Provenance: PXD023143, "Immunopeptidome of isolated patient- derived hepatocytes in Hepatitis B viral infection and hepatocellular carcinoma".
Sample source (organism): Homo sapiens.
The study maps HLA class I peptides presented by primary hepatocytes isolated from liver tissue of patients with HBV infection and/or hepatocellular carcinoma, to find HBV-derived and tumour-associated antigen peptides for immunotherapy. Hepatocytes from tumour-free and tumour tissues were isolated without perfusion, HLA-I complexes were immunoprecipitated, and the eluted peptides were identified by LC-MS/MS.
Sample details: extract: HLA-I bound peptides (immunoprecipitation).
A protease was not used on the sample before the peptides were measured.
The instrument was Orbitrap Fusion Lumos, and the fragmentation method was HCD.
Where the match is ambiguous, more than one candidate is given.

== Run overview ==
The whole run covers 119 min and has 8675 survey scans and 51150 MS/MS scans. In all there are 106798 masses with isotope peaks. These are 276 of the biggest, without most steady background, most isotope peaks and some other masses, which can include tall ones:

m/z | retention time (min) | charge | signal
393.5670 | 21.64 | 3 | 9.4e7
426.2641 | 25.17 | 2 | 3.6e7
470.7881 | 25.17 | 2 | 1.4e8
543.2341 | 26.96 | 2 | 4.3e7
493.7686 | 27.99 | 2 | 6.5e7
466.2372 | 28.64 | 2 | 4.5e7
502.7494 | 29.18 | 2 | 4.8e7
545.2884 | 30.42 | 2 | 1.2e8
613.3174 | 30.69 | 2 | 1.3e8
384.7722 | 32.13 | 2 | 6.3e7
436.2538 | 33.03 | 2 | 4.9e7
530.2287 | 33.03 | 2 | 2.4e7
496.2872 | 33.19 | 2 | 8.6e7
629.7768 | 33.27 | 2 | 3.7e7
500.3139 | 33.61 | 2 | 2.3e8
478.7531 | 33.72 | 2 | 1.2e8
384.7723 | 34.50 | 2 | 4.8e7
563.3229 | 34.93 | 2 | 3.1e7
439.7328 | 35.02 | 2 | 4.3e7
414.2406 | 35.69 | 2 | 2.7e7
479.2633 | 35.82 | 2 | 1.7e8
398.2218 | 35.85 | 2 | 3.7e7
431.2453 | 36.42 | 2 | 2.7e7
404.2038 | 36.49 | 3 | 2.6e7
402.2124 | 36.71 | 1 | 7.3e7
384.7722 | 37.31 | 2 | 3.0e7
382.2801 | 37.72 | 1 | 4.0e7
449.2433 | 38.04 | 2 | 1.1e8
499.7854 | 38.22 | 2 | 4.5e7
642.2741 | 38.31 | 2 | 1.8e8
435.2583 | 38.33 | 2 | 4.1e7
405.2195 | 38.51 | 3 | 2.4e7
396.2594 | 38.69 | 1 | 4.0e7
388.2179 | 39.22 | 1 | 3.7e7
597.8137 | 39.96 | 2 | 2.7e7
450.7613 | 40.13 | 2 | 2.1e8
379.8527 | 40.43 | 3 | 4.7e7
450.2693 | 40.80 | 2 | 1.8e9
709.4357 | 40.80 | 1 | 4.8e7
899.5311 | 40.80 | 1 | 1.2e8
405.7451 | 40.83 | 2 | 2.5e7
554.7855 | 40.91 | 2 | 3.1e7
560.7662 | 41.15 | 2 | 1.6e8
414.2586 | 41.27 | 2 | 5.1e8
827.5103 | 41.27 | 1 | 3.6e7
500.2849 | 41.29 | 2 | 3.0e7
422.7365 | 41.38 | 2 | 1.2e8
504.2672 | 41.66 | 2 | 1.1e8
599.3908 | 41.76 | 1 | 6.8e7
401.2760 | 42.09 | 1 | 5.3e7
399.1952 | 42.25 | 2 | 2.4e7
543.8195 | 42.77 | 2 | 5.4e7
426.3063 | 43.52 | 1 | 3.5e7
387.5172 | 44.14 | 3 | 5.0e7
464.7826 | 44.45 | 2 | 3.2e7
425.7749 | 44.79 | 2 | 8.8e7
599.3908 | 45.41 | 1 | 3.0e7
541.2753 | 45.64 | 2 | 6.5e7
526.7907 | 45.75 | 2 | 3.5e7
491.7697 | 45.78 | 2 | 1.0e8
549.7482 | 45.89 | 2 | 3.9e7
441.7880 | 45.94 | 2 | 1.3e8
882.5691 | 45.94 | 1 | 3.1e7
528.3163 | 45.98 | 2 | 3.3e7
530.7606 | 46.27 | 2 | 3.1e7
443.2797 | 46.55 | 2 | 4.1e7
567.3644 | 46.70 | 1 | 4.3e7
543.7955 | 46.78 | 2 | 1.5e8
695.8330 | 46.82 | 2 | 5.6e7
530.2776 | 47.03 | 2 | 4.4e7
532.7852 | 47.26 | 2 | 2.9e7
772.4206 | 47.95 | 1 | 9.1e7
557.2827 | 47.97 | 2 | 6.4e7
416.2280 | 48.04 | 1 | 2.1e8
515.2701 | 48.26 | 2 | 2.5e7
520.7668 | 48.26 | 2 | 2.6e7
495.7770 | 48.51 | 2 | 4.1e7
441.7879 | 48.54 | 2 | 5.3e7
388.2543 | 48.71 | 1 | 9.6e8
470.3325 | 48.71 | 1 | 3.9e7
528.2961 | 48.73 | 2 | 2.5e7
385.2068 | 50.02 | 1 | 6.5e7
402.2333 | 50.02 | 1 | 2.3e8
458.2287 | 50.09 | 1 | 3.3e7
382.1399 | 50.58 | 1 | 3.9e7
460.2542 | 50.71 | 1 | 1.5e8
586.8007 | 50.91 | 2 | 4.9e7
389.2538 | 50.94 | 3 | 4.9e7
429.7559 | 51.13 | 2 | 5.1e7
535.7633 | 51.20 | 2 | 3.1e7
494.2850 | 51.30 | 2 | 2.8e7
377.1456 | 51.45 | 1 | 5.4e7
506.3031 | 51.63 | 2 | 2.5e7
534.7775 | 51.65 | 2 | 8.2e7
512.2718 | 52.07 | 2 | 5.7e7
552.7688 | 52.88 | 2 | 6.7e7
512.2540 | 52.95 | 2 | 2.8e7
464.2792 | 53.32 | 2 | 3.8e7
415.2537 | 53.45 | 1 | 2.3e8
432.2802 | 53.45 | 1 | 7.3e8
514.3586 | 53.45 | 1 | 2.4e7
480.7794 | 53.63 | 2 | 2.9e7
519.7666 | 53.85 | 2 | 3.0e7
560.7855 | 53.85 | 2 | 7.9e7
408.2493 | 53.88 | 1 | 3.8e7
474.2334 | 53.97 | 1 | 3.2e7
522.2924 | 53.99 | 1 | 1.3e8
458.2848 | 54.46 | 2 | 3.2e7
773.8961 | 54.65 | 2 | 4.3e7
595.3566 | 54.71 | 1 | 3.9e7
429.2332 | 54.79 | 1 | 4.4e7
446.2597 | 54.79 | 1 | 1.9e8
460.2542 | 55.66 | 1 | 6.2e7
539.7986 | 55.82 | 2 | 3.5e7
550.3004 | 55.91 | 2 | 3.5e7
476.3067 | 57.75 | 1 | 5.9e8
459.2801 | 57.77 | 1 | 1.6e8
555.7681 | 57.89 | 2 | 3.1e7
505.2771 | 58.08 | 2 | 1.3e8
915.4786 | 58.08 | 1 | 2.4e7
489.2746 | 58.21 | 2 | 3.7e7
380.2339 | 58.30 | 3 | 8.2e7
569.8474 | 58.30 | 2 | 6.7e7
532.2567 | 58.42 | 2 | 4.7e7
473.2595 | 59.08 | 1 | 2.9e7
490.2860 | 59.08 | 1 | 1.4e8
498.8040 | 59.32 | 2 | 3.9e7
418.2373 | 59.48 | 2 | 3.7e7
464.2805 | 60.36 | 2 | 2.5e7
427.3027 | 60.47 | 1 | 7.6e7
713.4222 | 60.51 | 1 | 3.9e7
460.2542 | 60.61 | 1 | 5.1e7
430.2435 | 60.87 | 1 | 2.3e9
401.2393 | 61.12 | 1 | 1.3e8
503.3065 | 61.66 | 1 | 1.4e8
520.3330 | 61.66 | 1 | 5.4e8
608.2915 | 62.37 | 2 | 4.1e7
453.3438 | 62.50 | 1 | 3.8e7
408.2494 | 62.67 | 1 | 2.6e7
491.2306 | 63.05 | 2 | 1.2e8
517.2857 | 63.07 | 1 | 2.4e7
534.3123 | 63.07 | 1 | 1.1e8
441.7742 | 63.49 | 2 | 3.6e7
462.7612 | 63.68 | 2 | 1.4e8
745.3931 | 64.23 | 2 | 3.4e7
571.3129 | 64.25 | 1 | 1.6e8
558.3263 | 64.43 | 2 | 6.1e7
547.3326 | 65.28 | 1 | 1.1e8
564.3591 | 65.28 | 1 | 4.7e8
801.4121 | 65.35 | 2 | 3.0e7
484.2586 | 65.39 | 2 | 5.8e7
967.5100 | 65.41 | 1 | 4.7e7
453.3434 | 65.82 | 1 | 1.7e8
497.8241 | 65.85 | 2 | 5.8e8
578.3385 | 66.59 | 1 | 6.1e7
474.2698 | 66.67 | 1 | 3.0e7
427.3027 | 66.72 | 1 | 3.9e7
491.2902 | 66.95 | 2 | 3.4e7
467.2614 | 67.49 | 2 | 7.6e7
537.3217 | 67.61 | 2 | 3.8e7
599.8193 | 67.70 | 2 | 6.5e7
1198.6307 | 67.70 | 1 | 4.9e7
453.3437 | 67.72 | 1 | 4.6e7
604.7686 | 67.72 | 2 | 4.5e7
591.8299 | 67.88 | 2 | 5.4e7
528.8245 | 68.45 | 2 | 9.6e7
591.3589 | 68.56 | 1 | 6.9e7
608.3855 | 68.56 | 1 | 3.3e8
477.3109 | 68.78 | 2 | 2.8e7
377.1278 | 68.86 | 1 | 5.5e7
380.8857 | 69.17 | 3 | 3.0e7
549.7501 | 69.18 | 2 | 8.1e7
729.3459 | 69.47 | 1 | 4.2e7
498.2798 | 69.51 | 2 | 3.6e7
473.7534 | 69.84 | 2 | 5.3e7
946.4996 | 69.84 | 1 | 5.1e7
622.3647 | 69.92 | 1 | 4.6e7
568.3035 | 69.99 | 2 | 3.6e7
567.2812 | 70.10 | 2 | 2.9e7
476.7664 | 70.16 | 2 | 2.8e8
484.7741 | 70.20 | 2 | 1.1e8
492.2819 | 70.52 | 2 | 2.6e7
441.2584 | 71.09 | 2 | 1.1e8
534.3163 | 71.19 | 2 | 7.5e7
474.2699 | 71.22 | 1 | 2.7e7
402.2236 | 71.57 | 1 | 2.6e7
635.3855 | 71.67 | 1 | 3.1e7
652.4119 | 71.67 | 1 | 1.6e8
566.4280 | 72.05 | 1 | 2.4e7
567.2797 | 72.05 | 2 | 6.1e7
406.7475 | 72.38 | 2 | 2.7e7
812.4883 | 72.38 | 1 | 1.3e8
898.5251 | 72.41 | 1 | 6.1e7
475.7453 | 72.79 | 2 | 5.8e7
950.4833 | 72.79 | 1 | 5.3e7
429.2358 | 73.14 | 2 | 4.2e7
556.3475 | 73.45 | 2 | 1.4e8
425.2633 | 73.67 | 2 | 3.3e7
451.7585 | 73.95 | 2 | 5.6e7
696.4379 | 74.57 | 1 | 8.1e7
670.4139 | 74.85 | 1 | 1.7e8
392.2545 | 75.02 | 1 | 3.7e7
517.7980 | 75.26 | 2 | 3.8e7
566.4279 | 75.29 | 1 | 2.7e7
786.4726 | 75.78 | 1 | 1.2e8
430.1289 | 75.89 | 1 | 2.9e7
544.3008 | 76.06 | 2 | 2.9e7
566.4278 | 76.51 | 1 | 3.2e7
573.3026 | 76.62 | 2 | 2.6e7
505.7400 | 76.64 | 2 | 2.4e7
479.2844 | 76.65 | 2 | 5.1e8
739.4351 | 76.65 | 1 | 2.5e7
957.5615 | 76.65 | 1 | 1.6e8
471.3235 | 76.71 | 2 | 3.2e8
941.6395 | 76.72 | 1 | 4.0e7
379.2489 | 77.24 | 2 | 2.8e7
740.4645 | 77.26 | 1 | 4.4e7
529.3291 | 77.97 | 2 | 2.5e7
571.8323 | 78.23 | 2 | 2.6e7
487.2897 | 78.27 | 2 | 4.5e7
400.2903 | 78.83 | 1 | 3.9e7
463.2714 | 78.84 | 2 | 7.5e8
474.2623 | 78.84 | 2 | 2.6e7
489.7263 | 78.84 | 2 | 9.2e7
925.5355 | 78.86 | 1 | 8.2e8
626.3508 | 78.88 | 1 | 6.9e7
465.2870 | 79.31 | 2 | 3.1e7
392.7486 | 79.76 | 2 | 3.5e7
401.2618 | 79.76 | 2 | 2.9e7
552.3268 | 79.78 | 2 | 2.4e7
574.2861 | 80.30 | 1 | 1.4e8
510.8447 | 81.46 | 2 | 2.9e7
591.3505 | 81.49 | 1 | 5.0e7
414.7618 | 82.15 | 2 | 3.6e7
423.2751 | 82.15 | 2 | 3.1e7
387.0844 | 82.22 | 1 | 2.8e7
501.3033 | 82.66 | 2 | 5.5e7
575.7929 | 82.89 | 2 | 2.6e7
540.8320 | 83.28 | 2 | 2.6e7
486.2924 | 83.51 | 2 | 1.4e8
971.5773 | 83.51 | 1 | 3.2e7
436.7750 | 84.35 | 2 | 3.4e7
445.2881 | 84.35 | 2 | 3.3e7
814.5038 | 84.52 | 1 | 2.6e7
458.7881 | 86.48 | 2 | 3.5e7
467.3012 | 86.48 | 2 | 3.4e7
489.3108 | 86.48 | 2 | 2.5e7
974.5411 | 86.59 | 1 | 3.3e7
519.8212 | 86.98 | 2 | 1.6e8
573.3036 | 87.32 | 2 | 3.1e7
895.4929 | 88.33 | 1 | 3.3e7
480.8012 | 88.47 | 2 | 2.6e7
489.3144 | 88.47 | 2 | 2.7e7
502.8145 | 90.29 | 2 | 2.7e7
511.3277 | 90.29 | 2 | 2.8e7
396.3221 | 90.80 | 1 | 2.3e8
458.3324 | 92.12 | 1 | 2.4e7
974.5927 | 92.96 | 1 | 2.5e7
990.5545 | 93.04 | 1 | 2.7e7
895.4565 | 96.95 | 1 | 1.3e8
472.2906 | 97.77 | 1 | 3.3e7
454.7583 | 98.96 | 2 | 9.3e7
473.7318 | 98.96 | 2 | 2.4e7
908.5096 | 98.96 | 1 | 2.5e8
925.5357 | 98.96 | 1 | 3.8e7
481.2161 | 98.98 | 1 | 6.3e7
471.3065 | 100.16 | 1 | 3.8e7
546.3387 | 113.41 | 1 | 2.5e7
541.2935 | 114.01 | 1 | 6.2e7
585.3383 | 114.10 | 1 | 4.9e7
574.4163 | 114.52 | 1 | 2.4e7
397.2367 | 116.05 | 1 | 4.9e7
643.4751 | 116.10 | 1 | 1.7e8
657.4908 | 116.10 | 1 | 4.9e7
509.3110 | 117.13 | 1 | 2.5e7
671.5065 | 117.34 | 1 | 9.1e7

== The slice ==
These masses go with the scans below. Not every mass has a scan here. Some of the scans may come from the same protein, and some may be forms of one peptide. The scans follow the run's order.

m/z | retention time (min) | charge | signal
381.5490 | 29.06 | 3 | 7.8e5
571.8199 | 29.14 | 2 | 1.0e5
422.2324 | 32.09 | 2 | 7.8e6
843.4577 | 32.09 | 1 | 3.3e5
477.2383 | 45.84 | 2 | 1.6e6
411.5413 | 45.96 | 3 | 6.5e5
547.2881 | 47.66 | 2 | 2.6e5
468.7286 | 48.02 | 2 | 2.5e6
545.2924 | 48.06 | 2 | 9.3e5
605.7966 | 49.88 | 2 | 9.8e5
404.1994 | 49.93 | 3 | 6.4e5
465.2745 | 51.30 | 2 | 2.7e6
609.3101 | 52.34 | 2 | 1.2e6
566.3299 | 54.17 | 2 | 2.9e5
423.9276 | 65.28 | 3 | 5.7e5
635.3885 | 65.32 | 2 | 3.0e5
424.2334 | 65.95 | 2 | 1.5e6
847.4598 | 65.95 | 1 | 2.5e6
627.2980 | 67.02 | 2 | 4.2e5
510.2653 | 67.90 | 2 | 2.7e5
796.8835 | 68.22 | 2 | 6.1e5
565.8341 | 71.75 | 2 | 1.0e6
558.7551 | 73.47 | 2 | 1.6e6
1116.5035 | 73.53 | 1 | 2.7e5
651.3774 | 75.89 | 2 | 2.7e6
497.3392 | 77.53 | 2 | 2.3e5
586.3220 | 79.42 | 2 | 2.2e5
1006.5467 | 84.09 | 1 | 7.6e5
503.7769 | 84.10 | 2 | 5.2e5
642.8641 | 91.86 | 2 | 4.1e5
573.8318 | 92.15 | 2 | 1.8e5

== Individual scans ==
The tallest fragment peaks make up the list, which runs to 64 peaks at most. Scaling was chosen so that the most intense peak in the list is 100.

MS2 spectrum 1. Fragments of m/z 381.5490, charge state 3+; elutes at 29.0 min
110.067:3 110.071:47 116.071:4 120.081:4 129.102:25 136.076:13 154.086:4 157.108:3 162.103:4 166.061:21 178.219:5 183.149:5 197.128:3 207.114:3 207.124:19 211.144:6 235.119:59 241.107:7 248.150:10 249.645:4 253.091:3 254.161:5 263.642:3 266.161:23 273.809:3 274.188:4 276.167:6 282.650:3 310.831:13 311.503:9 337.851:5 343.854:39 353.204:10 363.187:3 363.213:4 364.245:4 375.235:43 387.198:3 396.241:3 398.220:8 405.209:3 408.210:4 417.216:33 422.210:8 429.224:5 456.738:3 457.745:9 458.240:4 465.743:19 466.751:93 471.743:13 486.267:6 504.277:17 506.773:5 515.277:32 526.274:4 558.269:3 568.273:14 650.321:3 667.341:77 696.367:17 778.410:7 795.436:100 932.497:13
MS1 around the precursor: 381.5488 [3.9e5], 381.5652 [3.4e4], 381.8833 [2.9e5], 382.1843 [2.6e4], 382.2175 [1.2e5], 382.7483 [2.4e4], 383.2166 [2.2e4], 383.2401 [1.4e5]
Ion assignments:
  110.07 imm H
  136.08 imm Y
  183.15 a2
  207.12 int. PH-CO
  211.14 b2
  235.12 int. PH
  266.16 int. HK
  274.19 y2
  311.50 y7^3
  343.85 y8^3
  363.21 int. PHK
  375.24 y3
  387.20 int. ETR
  398.22 y6^2
  429.22 int. HKY
  457.75 y7-H2O^2
  458.24 y7-NH3^2
  466.75 y7^2
  486.27 y4-H2O
  504.28 y4
  515.28 y8^2
  526.27 int. PHKY
  558.27 int. HKYE
  667.34 y5
  778.41 y6-NH3
  795.44 y6
  932.50 y7
Likeliest peptide: LPHKYETRV (99%)
From: Phosphatidylcholine translocator ABCB4 (ABCB4, P21439)

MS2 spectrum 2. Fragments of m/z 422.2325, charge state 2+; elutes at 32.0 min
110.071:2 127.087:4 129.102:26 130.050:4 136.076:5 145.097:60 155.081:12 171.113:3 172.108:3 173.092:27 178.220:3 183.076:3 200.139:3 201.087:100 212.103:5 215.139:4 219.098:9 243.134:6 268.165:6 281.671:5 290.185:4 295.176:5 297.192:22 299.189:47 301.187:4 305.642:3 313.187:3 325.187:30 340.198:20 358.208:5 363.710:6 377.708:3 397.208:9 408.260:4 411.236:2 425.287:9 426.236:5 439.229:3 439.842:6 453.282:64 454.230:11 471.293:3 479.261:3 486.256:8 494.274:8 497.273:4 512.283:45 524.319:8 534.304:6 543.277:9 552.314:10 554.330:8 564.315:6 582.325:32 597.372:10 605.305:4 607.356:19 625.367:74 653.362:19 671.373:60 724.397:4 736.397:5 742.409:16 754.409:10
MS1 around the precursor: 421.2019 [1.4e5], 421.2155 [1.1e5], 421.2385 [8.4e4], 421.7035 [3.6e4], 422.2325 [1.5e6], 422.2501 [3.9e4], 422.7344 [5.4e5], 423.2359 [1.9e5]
Ion assignments:
  145.10 a2
  155.08 b2-H2O
  171.11 int. GL
  173.09 b2
  200.14 int. AK
  201.09 y2-H2O
  212.10 int. GPG
  215.14 int. LE-CO
  219.10 y2
  243.13 int. LE
  268.17 int. PGL
  301.19 b3
  313.19 b7^2
  325.19 int. GPGL
  340.20 b4-H2O
  358.21 b4
  377.71 b8^2
  397.21 int. PGLE
  486.26 y5
  494.27 b6-H2O
  512.28 b6
  543.28 y6
  597.37 a7
  607.36 b7-H2O
  625.37 b7
  653.36 y7-H2O
  671.37 y7
  724.40 y8-H2O
  736.40 b8-H2O
  742.41 y8
  754.41 b8
Likeliest peptide: TAKGPGLEA (99%)
From: Filamin-B (FLNB, O75369)

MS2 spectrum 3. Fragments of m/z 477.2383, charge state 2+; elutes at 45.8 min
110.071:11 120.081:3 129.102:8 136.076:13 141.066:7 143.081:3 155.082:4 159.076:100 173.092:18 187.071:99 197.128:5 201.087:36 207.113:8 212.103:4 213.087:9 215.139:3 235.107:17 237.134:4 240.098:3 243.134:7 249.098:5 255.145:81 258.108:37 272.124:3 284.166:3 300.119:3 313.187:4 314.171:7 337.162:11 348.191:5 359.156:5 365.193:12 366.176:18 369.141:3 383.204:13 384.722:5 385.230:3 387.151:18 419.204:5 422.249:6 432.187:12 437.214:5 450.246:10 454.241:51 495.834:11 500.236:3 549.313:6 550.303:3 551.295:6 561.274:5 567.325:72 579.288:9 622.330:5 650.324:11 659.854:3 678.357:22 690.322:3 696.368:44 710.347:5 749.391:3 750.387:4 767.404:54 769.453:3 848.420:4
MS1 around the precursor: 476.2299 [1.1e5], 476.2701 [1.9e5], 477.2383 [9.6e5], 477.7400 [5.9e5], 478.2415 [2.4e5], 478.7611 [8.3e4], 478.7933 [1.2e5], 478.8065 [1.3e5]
Ion assignments:
  110.07 imm H
  143.08 int. AA
  159.08 a2
  173.09 int. AE-CO
  187.07 b2
  201.09 int. AE
  215.14 int. EL-CO
  237.13 y2-H2O
  240.10 b3-H2O
  243.13 int. EL
  255.15 y2
  258.11 b3
  272.12 int. AAE
  284.17 y5^2
  313.19 int. LAQ
  314.17 int. AEL
  337.16 int. AQH
  359.16 a4
  365.19 y3-H2O
  366.18 y3-NH3
  369.14 b4-H2O
  383.20 y3
  387.15 b4
  437.21 y4-NH3
  450.25 int. LAQH
  454.24 y4
  500.24 b5
  550.30 y5-NH3
  567.33 y5
  678.36 y6-H2O
  696.37 y6
  749.39 y7-H2O
  767.40 y7
Likeliest peptide: DAAELAQHV (99%)
From: Zinc finger protein 580 (ZNF580, Q9UK33)

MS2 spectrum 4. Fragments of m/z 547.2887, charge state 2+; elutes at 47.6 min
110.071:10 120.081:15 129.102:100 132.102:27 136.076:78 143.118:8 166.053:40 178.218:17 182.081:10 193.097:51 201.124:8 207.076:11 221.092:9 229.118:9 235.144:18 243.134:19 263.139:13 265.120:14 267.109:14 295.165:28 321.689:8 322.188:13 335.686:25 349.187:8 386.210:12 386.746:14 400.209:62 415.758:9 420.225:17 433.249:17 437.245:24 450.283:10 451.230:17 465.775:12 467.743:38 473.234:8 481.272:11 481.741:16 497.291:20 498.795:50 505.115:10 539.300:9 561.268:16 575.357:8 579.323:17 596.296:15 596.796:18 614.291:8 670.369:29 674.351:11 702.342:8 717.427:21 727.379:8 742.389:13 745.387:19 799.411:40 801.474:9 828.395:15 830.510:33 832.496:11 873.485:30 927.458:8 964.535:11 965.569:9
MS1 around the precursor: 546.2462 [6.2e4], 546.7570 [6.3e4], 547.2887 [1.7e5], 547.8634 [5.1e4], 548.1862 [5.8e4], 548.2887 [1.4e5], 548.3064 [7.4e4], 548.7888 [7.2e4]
Ion assignments:
  110.07 imm H
  132.10 y1
  136.08 imm Y
  193.10 a2
  221.09 b2
  267.11 int. HE
  295.17 y2
  322.19 int. AIH
  335.69 b6^2
  349.19 b3
  400.21 b7^2
  420.23 b4
  437.25 y7^2
  450.28 int. KAIH
  451.23 int. AIHE
  481.74 b8^2
  561.27 y4
  670.37 b6
  674.35 y5
  727.38 y6-H2O
  745.39 y6
  799.41 b7
  873.49 y7
Likeliest peptide: GYKAIHEYL (99%)
From: Nesprin-1 (SYNE1, Q8NF91)

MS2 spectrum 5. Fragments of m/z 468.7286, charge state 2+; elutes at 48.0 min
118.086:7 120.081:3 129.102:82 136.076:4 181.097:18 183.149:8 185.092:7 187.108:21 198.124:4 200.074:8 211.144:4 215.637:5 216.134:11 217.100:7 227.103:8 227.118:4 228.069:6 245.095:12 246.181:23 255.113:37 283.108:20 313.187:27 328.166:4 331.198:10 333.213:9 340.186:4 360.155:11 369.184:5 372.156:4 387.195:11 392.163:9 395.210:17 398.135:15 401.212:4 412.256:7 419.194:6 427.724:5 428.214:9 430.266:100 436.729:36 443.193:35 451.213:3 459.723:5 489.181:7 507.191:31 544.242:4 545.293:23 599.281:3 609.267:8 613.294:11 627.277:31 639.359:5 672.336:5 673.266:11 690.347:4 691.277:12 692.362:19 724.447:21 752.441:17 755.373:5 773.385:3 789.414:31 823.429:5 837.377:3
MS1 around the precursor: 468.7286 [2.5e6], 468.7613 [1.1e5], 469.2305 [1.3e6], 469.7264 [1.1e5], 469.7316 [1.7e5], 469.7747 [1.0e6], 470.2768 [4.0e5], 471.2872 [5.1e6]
Ion assignments:
  118.09 y1
  120.08 imm F
  181.10 b2-CH4SO
  215.64 y4^2
  217.10 a2
  245.10 b2
  246.18 y2
  313.19 int. PSK
  328.17 b3-CH4SO
  333.21 y3
  360.16 int. PFD
  392.16 b3
  395.21 y7^2
  412.26 y4-H2O
  428.21 int. DPSK
  430.27 y4
  436.73 parent-CH4SO^2
  443.19 b4-CH4SO
  459.72 parent-H2O^2
  489.18 b4-H2O
  507.19 b4
  544.24 int. PFDPS
  545.29 y5
  627.28 b6-CH4SO
  672.34 int. PFDPSK
  673.27 b6-H2O
  691.28 b6
  692.36 y6
  755.37 b7-CH4SO
  789.41 y7
Likeliest peptide: M[Oxidation]PFDPSKV (99%)
From: Filamin-B (FLNB, O75369)

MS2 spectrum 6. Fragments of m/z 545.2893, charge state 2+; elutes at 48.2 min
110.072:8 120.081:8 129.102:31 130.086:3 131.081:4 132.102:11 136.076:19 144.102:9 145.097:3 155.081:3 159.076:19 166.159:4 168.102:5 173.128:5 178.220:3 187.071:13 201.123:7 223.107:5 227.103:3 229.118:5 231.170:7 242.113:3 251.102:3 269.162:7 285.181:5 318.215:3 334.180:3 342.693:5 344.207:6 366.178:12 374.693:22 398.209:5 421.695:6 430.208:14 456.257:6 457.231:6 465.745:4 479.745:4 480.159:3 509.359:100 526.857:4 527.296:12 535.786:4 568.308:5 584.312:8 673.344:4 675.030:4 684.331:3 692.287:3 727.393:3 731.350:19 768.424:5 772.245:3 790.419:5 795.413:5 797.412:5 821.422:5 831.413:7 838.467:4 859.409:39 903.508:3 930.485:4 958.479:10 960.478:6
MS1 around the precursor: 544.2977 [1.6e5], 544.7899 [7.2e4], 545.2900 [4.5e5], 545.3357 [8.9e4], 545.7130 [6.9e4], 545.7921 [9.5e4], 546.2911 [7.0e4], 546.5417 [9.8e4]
Ion assignments:
  132.10 y1
  159.08 a2
  187.07 b2
  231.17 y2
  366.18 b6^2
  421.70 b7-NH3^2
  430.21 b7^2
  456.26 b4
  479.75 b8^2
  584.31 b5
  731.35 b6
  790.42 y6
  795.41 b7-CH4SO
  831.41 a7
  859.41 b7
  903.51 y7
  930.49 a8
  958.48 b8
Likeliest peptide: DALRQM[Oxidation]QVL (99%)
From: Signal transducer and activator of transcription 5A (STAT5A, P42229)

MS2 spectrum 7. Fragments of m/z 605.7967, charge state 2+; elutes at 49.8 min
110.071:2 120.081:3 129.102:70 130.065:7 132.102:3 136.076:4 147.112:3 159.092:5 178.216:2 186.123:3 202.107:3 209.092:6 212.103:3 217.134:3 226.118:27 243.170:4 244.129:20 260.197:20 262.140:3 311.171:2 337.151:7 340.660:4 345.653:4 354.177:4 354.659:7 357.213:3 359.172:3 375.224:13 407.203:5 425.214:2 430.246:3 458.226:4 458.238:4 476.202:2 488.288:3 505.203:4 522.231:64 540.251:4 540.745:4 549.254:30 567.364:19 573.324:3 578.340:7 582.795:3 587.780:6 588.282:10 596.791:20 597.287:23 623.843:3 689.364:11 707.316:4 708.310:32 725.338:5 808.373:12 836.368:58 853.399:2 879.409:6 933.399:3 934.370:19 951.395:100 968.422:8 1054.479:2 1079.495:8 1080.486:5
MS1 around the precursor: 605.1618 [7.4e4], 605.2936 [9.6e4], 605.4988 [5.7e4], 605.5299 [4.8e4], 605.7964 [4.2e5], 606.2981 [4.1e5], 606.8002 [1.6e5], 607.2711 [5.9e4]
Ion assignments:
  132.10 y1
  136.08 imm Y
  159.09 imm W
  243.17 y2-NH3
  244.13 int. DK
  260.20 y2
  345.65 b5-H2O^2
  354.66 b5^2
  357.21 y3-H2O
  375.22 y3
  407.20 b3
  476.20 b7^2
  505.20 b4-NH3
  522.23 b4
  540.25 b8^2
  596.79 parent-H2O^2
  597.29 parent-NH3^2
  689.36 y5
  708.31 b5
  808.37 a6
  836.37 b6
  934.37 b7-NH3
  951.40 b7
  1054.48 y8
  1079.50 b8
Likeliest peptide: RYSDWQDKL (99%)
From: Phosphatidylcholine translocator ABCB4 (ABCB4, P21439)

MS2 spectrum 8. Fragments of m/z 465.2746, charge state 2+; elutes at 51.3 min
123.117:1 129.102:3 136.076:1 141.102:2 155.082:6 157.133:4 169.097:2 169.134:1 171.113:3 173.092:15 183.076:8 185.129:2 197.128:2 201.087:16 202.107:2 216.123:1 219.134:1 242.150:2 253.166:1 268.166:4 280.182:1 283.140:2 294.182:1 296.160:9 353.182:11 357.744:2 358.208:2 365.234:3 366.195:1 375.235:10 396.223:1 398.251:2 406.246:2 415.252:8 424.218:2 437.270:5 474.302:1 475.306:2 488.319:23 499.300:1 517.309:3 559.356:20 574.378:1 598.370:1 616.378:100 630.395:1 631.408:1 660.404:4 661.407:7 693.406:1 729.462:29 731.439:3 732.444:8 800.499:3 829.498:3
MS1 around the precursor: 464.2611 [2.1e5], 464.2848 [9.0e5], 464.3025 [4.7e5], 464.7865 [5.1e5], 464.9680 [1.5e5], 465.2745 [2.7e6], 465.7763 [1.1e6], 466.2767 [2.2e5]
Ion assignments:
  157.13 int. AL-CO
  171.11 int. LG
  173.09 a2
  183.08 b2-H2O
  185.13 int. AL
  201.09 b2
  219.13 y2
  242.15 int. ALG
  280.18 y5^2
  296.16 b3-H2O
  353.18 b4-H2O
  358.21 y3-NH3
  365.23 y7^2
  375.24 y3
  398.25 int. GAIR
  424.22 b5-H2O
  488.32 y4
  559.36 y5
  598.37 y6-H2O
  616.38 y6
  693.41 b7-H2O
  729.46 y7
  800.50 y8
Likeliest peptide: EALGAIRTV (99%)
From: Phosphatidylcholine translocator ABCB4 (ABCB4, P21439)
Further peaks fit a co-eluting peptide: VPASVVSRI [z=2] - b2 197.13, b3 268.17, y4 474.30, y6 660.40, y7 731.44

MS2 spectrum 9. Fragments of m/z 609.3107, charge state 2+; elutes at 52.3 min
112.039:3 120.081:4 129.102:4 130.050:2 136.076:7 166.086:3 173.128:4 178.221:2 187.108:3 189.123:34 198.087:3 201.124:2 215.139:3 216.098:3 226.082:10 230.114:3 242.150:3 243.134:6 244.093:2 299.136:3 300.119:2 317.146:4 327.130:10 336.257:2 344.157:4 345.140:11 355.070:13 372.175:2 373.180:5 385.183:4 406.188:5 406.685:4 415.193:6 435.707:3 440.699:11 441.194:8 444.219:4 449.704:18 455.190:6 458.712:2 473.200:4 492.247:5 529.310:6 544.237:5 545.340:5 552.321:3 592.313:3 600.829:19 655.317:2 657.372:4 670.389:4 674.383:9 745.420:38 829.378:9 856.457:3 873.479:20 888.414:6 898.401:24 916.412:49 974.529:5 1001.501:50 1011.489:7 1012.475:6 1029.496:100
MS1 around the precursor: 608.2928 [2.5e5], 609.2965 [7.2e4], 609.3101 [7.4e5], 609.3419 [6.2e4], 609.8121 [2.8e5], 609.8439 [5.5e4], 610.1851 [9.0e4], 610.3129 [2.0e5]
Ion assignments:
  130.05 b1
  173.13 int. SI-CO
  189.12 y2
  201.12 int. SI
  216.10 a2
  226.08 b2-H2O
  230.11 int. TQ
  244.09 b2
  317.15 a3
  327.13 b3-H2O
  344.16 int. NTQ
  345.14 b3
  373.18 int. ERS
  406.19 b7-H2O^2
  406.69 b7-NH3^2
  415.19 b7^2
  444.22 int. AERS
  449.70 b8-H2O^2
  455.19 b4-H2O
  458.71 b8^2
  473.20 b4
  544.24 b5
  545.34 y5
  674.38 y6
  745.42 y7
  829.38 b7
  856.46 y8-NH3
  873.48 y8
  888.41 a8
  898.40 b8-H2O
  916.41 b8
  974.53 y9
  1001.50 a9
  1011.49 b9-H2O
  1012.48 b9-NH3
  1029.50 b9
Likeliest peptide: [Acetyl]-SNTQAERSIIG (99%)
From: Protein S100-A7 (S100A7, P31151) (or a close relative)

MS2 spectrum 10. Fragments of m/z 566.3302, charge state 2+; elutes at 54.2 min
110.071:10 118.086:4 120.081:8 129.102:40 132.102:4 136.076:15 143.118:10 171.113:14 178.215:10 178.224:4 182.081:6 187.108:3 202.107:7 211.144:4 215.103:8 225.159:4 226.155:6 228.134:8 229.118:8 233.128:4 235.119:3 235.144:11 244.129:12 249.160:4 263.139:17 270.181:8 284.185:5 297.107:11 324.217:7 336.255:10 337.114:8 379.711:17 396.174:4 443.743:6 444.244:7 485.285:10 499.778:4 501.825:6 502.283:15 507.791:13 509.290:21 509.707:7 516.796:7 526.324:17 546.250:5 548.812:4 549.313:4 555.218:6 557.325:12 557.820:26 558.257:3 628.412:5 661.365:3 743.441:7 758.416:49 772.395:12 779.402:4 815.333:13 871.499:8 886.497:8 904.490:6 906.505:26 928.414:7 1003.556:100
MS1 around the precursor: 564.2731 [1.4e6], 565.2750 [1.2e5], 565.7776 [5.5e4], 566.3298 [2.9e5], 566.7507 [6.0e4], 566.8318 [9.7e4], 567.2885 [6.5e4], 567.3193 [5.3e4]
Ion assignments:
  118.09 y1
  136.08 imm Y
  226.16 b2
  228.13 y2-H2O
  229.12 y2-NH3
  502.28 y8^2
  507.79 b8^2
  557.33 parent-H2O^2
  557.82 parent-NH3^2
  628.41 y5
  743.44 y6
  758.42 int. PYDRLL
  906.51 y7
  1003.56 y8
Likeliest peptide: KPYDRLLQV (99%)
From: Glutamate receptor-interacting protein 1 (GRIP1, Q9Y3R0)

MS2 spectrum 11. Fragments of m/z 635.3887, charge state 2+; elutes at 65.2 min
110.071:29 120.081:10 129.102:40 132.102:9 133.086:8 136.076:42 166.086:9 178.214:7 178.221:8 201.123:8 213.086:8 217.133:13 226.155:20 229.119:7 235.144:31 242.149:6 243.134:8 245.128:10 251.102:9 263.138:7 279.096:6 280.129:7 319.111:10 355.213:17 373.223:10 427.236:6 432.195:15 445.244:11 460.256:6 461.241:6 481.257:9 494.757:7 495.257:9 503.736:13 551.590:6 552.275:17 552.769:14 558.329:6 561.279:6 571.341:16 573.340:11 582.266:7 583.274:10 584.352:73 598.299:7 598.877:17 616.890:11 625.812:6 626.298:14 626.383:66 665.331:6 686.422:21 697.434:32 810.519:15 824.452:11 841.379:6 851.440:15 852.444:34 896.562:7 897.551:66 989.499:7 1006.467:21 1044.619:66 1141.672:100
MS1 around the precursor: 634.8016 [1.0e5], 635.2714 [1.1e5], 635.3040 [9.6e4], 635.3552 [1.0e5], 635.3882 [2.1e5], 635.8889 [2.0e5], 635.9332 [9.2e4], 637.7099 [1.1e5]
Ion assignments:
  120.08 imm F
  201.12 int. SL
  217.13 int. PF-CO
  226.16 b2
  245.13 int. PF
  355.21 b3-H2O
  373.22 b3
  445.24 int. PFSL
  460.26 b4
  558.33 int. PFSLL
  571.34 y10^2
  573.34 b5
  584.35 y5
  626.38 parent-H2O^2
  686.42 b6
  697.43 y6
  810.52 y7
  896.56 b8
  897.55 y8
  1044.62 y9
  1141.67 y10
Likeliest peptide: KPFSLLPLRQA (99%)
From: Antiviral innate immune response effector IFIT1 (IFIT1, P09914)

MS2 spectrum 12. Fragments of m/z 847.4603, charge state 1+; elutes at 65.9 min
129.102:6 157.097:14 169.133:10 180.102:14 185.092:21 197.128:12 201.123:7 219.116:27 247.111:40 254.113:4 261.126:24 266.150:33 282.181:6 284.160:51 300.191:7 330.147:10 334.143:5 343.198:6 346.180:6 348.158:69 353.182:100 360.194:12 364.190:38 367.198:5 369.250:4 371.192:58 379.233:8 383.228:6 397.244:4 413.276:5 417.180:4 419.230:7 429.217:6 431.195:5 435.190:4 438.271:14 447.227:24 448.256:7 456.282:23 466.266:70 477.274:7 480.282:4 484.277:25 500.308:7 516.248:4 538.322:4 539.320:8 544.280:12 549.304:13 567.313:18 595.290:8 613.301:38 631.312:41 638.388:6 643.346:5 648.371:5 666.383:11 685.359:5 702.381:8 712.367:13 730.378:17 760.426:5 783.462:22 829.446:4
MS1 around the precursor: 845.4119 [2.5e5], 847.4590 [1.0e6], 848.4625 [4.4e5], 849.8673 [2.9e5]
Ion assignments:
  157.10 a2
  169.13 int. PV-CO
  185.09 b2
  197.13 int. PV
  201.12 int. SI
  219.12 int. M[Oxidation]V-CO
  247.11 int. M[Oxidation]V
  261.13 int. IM[Oxidation]
  284.16 b3
  300.19 y3-CH4SO
  330.15 int. SIM[Oxidation]-H2O
  343.20 a4
  346.18 y3-H2O
  348.16 int. SIM[Oxidation]
  353.18 b4-H2O
  360.19 int. IM[Oxidation]V
  364.19 y3
  371.19 b4
  397.24 int. PVSI
  413.28 y4-CH4SO
  447.23 int. VSIM[Oxidation]
  456.28 a5
  466.27 b5-H2O
  477.27 y4
  484.28 b5
  500.31 y5-CH4SO
  544.28 int. PVSIM[Oxidation]
  567.31 b6-CH4SO
  613.30 b6-H2O
  631.31 b6
  643.35 int. PVSIM[Oxidation]V
  666.38 b7-CH4SO
  702.38 a7
  712.37 b7-H2O
  730.38 b7
  760.43 y7
  783.46 parent-CH4SO
  829.45 parent-H2O
Likeliest peptide: SPVSIM[Oxidation]VV (99%)
From: Filamin-B (FLNB, O75369)

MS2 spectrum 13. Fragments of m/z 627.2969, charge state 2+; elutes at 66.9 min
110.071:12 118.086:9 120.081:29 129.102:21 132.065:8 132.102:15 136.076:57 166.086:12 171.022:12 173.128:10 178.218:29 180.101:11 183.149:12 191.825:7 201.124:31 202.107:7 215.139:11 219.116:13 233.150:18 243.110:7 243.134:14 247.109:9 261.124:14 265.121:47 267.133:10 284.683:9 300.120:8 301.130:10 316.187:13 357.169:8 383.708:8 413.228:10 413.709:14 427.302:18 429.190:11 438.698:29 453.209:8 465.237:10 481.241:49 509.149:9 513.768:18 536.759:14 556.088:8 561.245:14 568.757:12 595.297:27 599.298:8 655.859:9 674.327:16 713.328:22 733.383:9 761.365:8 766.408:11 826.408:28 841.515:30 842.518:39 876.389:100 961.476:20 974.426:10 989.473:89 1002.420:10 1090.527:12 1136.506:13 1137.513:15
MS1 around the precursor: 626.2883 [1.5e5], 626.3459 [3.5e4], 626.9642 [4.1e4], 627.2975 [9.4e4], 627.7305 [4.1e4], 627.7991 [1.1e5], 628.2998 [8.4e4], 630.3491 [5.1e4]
Ion assignments:
  110.07 imm H
  118.09 y1
  136.08 imm Y
  201.12 y2-CH4SO
  243.11 b2-H2O
  247.11 y2-H2O
  261.12 b2
  265.12 y2
  438.70 b7^2
  453.21 int. HLSD
  536.76 y9-H2O^2
  561.25 b4
  568.76 b9^2
  595.30 parent-CH4SO^2
  674.33 b5
  713.33 int. PYHLSD
  761.37 b6
  766.41 y7-CH4SO
  876.39 b7
  961.48 a8
  989.47 b8
  1090.53 y9
  1136.51 b9
  1137.51 b9 M+1
Likeliest peptide: YPYHLSDIM[Oxidation]V (99%)
From: Protein FAM91A1 (FAM91A1, Q658Y4)

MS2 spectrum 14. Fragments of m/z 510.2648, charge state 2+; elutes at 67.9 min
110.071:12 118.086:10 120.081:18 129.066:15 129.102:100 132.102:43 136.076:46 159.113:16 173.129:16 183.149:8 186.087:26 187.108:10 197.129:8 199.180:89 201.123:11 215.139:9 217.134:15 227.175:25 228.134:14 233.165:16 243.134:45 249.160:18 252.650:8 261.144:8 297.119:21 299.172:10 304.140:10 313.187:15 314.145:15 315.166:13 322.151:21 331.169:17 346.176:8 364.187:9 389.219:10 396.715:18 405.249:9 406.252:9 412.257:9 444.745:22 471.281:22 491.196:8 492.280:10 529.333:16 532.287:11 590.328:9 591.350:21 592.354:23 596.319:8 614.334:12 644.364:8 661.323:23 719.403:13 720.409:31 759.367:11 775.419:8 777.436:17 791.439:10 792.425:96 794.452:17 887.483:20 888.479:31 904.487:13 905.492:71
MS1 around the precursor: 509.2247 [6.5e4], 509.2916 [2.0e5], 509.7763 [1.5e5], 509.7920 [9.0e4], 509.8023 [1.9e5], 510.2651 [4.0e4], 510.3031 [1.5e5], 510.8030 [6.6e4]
Ion assignments:
  118.09 y1
  120.08 imm F
  444.75 y8^2
  491.20 b4
  529.33 y5
  644.36 y6
  791.44 y7
  888.48 y8
Likeliest peptide: MPFDPSKVV (90%)
From: Filamin-B (FLNB, O75369)

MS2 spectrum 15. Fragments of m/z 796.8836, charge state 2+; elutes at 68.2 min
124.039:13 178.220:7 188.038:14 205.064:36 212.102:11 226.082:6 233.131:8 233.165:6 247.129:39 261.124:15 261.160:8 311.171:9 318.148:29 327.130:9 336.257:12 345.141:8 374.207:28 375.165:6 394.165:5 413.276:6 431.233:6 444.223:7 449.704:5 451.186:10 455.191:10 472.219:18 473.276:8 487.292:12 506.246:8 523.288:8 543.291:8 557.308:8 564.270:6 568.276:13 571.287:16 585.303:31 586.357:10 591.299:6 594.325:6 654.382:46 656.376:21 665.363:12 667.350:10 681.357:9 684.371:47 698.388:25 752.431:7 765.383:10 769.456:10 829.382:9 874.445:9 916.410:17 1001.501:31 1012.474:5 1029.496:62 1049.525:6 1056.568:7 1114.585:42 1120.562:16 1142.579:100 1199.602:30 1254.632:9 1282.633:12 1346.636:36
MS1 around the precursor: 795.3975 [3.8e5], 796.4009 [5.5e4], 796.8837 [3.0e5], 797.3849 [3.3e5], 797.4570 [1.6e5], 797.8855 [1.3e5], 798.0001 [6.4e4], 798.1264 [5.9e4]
Relative to scan 9, the neutral mass is about 375.15 Da heavier. Recurring here: that scan's b3, b7, b8 and b9. Shifted by that mass: that scan's y2 to 564.27 (y5 here), y6 to 1049.53 (y9 here), y7 to 1120.56 (y10 here).
Ion assignments:
  226.08 b2-H2O
  247.13 y2
  318.15 int. IGM[Oxidation]
  327.13 b3-H2O
  345.14 b3
  394.17 y3
  431.23 int. IIGM[Oxidation]
  444.22 int. AERS
  449.70 b8-H2O^2
  451.19 y4
  455.19 b4-H2O
  506.25 b9-H2O^2
  564.27 y5
  591.30 b11-H2O^2
  829.38 b7
  916.41 b8
  1001.50 a9
  1012.47 b9-NH3
  1029.50 b9
  1049.53 y9
  1056.57 y10-CH4SO
  1114.59 a10
  1120.56 y10
  1142.58 b10
  1199.60 b11
  1282.63 b12-CH4SO
  1346.64 b12
Likeliest peptide: [Acetyl]-SNTQAERSIIGM[Oxidation]ID (99%)
From: Protein S100-A7 (S100A7, P31151) (or a close relative)

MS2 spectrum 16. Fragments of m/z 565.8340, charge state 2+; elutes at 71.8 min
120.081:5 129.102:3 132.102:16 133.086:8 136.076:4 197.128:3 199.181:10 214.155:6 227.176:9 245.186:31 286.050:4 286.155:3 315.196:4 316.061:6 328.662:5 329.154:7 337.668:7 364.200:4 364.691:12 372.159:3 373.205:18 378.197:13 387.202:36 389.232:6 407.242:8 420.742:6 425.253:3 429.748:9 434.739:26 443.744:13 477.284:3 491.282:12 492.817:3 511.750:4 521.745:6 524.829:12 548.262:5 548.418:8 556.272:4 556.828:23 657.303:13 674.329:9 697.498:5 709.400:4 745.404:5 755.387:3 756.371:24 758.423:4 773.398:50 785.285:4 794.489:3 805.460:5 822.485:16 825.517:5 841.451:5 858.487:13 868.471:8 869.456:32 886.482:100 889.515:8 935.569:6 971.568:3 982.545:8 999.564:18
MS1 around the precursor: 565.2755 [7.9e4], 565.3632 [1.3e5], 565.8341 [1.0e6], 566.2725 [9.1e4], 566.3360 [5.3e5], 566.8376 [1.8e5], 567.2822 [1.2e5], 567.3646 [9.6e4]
Ion assignments:
  132.10 y1
  214.16 a2
  227.18 y2-H2O
  245.19 y2
  328.66 b5-H2O^2
  329.15 b5-NH3^2
  337.67 b5^2
  372.16 b3-NH3
  378.20 b6-H2O^2
  387.20 b6^2
  434.74 b7-H2O^2
  443.74 b7^2
  491.28 b8-H2O^2
  556.83 parent-H2O^2
  657.30 b5-NH3
  674.33 b5
  709.40 b6-CH4SO
  745.40 a6
  755.39 b6-H2O
  756.37 b6-NH3
  773.40 b6
  822.49 b7-CH4SO
  825.52 y7-CH4SO
  858.49 a7
  868.47 b7-H2O
  869.46 b7-NH3
  886.48 b7
  889.52 y7
  935.57 b8-CH4SO
  971.57 a8
  982.55 b8-NH3
  999.56 b8
Likeliest peptide: QLM[Oxidation]REVLLL (99%)
From: E3 ubiquitin-protein ligase DTX3L (DTX3L, Q8TDB6)

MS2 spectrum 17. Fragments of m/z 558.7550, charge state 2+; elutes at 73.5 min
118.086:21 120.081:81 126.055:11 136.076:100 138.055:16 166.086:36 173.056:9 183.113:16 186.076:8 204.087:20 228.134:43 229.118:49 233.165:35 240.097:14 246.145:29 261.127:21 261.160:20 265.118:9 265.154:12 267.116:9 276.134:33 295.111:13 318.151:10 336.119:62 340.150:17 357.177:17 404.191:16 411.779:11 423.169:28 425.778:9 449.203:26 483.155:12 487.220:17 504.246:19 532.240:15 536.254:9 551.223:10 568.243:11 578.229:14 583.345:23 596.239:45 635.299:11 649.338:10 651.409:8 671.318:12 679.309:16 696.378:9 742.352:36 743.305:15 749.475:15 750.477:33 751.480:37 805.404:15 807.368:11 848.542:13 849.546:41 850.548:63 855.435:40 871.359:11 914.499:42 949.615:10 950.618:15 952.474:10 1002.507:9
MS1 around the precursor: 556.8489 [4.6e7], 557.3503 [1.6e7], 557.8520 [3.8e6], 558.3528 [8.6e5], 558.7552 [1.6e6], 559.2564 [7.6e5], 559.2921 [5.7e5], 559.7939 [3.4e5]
Ion assignments:
  118.09 y1
  120.08 imm F
  136.08 imm Y
  173.06 b2
  228.13 y2-H2O
  229.12 y2-NH3
  246.15 y2
  336.12 b3
  357.18 y3-NH3
  404.19 int. FQQ
  423.17 int. M[Oxidation]FQ
  449.20 b4
  504.25 y4-NH3
  532.24 b5-CH4SO
  536.25 int. LM[Oxidation]FQ
  568.24 a5
  578.23 b5-H2O
  596.24 b5
  679.31 b6-CH4SO
  743.31 b6
  807.37 b7-CH4SO
  871.36 b7
Likeliest peptide: DGYLM[Oxidation]FQQV (99%)
From: Glutathione S-transferase A1 (GSTA1, P08263) (or a close relative)

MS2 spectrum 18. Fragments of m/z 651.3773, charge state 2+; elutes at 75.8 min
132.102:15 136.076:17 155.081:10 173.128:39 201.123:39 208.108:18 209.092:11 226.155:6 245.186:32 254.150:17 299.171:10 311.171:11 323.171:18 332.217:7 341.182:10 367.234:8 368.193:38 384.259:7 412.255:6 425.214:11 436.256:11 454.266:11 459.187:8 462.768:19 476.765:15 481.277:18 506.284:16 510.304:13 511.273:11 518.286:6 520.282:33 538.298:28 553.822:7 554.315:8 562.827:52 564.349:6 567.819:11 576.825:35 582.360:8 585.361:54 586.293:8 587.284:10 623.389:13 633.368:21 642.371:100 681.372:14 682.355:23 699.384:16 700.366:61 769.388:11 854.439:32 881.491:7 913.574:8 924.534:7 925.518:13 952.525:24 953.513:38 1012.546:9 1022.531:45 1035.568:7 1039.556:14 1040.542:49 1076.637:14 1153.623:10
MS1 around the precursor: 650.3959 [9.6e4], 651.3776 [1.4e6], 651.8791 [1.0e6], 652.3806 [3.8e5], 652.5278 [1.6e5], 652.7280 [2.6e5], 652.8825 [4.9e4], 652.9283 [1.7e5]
Ion assignments:
  132.10 y1
  136.08 imm Y
  155.08 int. PG
  173.13 int. SL-CO
  201.12 int. SL
  208.11 b2-H2O
  209.09 b2-NH3
  245.19 y2
  254.15 int. PGV
  332.22 y3
  341.18 int. PGVS
  367.23 int. LPGV
  454.27 int. PGVSL
  459.19 b4-NH3
  476.77 b9-H2O^2
  520.28 b10-H2O^2
  576.83 b11-H2O^2
  585.36 y6
  586.29 b5-H2O
  587.28 b5-NH3
  642.37 parent-H2O^2
  699.38 b6-H2O
  700.37 b6-NH3
  854.44 b8-NH3
  913.57 y9
  952.53 b9-H2O
  953.51 b9-NH3
  1039.56 b10-H2O
  1040.54 b10-NH3
  1076.64 y10
  1153.62 b11-NH3
Likeliest peptide: QPYSKLPGVSLL (99%)
From: Ceramide glucosyltransferase (UGCG, Q16739)

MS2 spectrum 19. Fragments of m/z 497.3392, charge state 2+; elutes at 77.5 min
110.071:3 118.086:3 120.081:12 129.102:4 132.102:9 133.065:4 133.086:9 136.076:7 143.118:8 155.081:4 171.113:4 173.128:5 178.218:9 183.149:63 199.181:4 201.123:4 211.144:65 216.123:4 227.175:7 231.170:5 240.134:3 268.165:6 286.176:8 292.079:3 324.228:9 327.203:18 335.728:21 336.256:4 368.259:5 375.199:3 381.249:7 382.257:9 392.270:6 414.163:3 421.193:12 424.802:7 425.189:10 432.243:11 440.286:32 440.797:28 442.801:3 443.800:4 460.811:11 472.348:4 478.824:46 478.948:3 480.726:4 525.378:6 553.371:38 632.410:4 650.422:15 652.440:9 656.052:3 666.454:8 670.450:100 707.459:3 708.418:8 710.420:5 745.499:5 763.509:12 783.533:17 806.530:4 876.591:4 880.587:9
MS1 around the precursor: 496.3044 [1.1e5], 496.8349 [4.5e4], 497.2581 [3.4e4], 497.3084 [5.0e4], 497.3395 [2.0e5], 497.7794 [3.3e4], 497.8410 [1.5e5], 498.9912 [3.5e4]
Ion assignments:
  118.09 y1
  183.15 a2
  199.18 int. IL-CO
  211.14 b2
  227.18 int. IL
  231.17 y2
  324.23 b3
  327.20 int. PTK
  335.73 y6^2
  382.26 b7^2
  392.27 y7^2
  440.29 int. LPTK
  440.80 y8^2
  472.35 y4
  553.37 int. PTKIL
  632.41 b6-H2O
  650.42 b6
  652.44 y6-H2O
  670.45 y6
  745.50 b7-H2O
  763.51 b7
  783.53 y7
  876.59 b8
  880.59 y8
Likeliest peptide: IPLPTKILV (99%)
From: Large ribosomal subunit protein uL11m (MRPL11, Q9Y3B7)

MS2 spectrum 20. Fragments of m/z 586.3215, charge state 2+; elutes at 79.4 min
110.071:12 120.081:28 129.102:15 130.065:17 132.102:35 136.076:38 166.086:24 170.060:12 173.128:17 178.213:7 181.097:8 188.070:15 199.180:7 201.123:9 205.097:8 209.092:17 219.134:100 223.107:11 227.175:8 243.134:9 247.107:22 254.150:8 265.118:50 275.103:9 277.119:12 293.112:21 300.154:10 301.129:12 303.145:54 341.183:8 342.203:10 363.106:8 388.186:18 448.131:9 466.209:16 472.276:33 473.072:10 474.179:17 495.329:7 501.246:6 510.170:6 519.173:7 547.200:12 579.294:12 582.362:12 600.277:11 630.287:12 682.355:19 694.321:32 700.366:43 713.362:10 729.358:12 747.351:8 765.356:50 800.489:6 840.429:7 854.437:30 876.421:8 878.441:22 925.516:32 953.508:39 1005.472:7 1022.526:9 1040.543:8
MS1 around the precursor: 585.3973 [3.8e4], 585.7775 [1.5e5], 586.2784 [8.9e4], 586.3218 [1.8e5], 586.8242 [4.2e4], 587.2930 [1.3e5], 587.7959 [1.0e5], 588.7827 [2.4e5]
Ion assignments:
  132.10 y1
  136.08 imm Y
  181.10 a2
  201.12 y2-H2O
  209.09 b2
  219.13 y2
  254.15 int. PGV
  341.18 int. PGVS
  472.28 y5
  682.36 b6-H2O
  700.37 b6
  800.49 y8
  854.44 b8
  925.52 a9
  953.51 b9
  1022.53 b10-H2O
  1040.54 b10
Likeliest peptide: [Gln->pyro-Glu]-QPYSKLPGVSL (99%)
From: Ceramide glucosyltransferase (UGCG, Q16739)
Further peaks fit a co-eluting peptide: EYLADLYHF [z=2] - y1 166.09, b2 293.11, y2 303.15, y3 466.21, y4 579.29, y5 694.32, y6 765.36, y7 878.44, b8 1005.47

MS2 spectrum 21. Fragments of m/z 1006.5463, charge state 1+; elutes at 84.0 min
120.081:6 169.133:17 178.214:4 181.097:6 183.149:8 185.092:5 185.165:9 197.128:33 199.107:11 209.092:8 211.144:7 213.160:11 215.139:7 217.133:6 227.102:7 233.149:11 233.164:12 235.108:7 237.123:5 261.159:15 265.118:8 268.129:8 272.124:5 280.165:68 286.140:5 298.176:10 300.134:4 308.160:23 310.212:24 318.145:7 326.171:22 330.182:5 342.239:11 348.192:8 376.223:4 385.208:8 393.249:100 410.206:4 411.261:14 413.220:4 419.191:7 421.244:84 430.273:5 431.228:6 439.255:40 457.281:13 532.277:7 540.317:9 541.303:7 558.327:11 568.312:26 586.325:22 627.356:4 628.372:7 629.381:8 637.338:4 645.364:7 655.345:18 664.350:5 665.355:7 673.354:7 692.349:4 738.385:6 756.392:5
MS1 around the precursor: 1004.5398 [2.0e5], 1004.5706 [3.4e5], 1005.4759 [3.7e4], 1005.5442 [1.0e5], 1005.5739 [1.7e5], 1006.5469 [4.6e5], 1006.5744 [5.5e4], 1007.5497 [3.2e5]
Ion assignments:
  120.08 imm F
  199.11 a2
  215.14 y2-H2O
  227.10 b2
  233.15 y2
  298.18 a3
  310.21 int. PVL
  326.17 b3
  330.18 int. LFS-H2O
  348.19 int. LFS
  411.26 a4
  421.24 b4-H2O
  439.26 b4
  457.28 int. PVLF
  558.33 a5
  568.31 b5-H2O
  586.33 b5
  645.36 a6
  655.35 b6-H2O
  673.35 b6
  756.39 b7-H2O
Likeliest peptide: EPVLFSTTI (99%)
From: Phosphatidylcholine translocator ABCB4 (ABCB4, P21439) (or a close relative)

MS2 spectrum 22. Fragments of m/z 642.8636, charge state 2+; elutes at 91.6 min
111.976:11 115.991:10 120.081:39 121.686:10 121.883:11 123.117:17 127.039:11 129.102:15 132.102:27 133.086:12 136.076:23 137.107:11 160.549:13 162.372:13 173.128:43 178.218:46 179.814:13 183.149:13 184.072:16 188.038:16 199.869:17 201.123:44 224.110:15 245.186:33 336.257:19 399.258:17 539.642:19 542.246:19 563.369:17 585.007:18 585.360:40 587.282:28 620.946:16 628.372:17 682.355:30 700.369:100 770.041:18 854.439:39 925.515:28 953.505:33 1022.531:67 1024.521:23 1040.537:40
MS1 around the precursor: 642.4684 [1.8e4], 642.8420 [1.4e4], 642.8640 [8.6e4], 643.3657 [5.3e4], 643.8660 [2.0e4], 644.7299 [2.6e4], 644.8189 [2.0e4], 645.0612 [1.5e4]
Compared with scan 18, this peptide measures about 17.03 Da lighter. Shared peaks include scan 18's y1, y2 and y6.
Ion assignments:
  132.10 y1
  136.08 imm Y
  173.13 int. SL-CO
  201.12 int. SL
  245.19 y2
  585.36 y6
  587.28 b5
  682.36 b6-H2O
  700.37 b6
  854.44 b8
  925.52 a9
  953.51 b9
  1022.53 b10-H2O
  1040.54 b10
Likeliest peptide: [Gln->pyro-Glu]-QPYSKLPGVSLL (99%)
From: Ceramide glucosyltransferase (UGCG, Q16739)

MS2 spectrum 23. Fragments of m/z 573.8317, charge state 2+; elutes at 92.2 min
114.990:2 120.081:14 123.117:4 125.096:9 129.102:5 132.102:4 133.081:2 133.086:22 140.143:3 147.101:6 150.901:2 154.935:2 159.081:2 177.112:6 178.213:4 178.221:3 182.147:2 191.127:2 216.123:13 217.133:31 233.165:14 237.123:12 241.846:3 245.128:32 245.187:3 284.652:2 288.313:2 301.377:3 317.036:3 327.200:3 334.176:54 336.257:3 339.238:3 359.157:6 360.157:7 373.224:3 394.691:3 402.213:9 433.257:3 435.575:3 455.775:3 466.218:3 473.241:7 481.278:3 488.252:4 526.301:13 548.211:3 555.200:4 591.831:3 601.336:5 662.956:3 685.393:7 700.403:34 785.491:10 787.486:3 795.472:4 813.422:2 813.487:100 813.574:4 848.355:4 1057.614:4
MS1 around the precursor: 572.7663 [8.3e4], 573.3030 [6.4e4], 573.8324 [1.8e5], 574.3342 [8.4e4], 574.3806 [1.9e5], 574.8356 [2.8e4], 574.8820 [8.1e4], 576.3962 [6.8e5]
Ion assignments:
  120.08 imm F
  217.13 int. PF-CO
  237.12 y2
  245.13 int. PF
  334.18 y3
  360.16 int. PFD
  373.22 b3
  455.78 b8^2
  473.24 int. PFDL
  488.25 b4
  601.34 b5
  685.39 int. PFDLVI
  700.40 b6
  785.49 a7
  795.47 b7-H2O
  813.49 b7
  1057.61 b9
Likeliest peptide: KPFDLVIPFA (99%)
From: Filamin-B (FLNB, O75369)

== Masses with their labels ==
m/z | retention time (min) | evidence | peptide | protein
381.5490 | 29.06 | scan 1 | LPHKYETRV | ABCB4
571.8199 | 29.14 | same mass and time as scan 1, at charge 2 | LPHKYETRV | ABCB4
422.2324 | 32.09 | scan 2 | TAKGPGLEA | FLNB
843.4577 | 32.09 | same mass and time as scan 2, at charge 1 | TAKGPGLEA | FLNB
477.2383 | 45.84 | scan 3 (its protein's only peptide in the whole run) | DAAELAQHV | ZNF580 (rests on one peptide)
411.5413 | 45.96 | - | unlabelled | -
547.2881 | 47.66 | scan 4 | GYKAIHEYL | SYNE1
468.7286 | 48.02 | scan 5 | M[Oxidation]PFDPSKV | FLNB
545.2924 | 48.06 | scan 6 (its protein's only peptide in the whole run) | DALRQM[Oxidation]QVL | STAT5A (rests on one peptide)
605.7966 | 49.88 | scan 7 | RYSDWQDKL | ABCB4
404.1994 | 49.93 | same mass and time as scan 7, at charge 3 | RYSDWQDKL | ABCB4
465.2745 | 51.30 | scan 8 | EALGAIRTV | ABCB4
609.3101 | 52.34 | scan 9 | [Acetyl]-SNTQAERSIIG | S100A7 (or a close relative)
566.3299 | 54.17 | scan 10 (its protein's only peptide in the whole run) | KPYDRLLQV | GRIP1 (rests on one peptide)
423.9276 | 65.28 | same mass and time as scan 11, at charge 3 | KPFSLLPLRQA | IFIT1
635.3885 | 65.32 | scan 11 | KPFSLLPLRQA | IFIT1
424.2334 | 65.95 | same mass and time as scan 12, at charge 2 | SPVSIM[Oxidation]VV | FLNB
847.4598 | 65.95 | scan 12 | SPVSIM[Oxidation]VV | FLNB
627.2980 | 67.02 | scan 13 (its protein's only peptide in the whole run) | YPYHLSDIM[Oxidation]V | FAM91A1 (rests on one peptide)
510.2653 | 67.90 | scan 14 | MPFDPSKVV | FLNB
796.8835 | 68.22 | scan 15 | [Acetyl]-SNTQAERSIIGM[Oxidation]ID | S100A7 (or a close relative)
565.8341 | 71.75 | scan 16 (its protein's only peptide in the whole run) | QLM[Oxidation]REVLLL | DTX3L (rests on one peptide)
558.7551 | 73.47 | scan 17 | DGYLM[Oxidation]FQQV | GSTA1 (or a close relative)
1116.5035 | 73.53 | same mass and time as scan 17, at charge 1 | DGYLM[Oxidation]FQQV | GSTA1 (or a close relative)
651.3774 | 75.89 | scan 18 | QPYSKLPGVSLL | UGCG
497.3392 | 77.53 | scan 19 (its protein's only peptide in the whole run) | IPLPTKILV | MRPL11 (rests on one peptide)
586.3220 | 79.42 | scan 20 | [Gln->pyro-Glu]-QPYSKLPGVSL | UGCG
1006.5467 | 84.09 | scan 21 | EPVLFSTTI | ABCB4 (or a close relative)
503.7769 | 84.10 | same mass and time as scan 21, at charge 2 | EPVLFSTTI | ABCB4 (or a close relative)
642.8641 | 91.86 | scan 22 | [Gln->pyro-Glu]-QPYSKLPGVSLL | UGCG
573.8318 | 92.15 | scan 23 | KPFDLVIPFA | FLNB

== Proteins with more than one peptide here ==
- Scans 1, 7, 8 and 21: 4 peptides of Phosphatidylcholine translocator ABCB4 (ABCB4, P21439). These scans cover residues 47-55, 258-266, 478-486 and 1167-1175 of its 1286 residues. 1 of the peptides could also come from a close relative.
- Scans 2, 5, 12, 14 and 23: 5 peptides of Filamin-B (FLNB, O75369). These scans cover residues 358-366, 1129-1137, 1745-1754 and 1988-1995 of its 2602 residues.
- Scans 9 and 15: 2 peptides of Protein S100-A7 (S100A7, P31151). These scans cover residues 2-15 of its 101 residues. Each could also come from a close relative.
- Scans 18, 20 and 22: 2 peptides of Ceramide glucosyltransferase (UGCG, Q16739). These scans cover residues 45-56 of its 394 residues.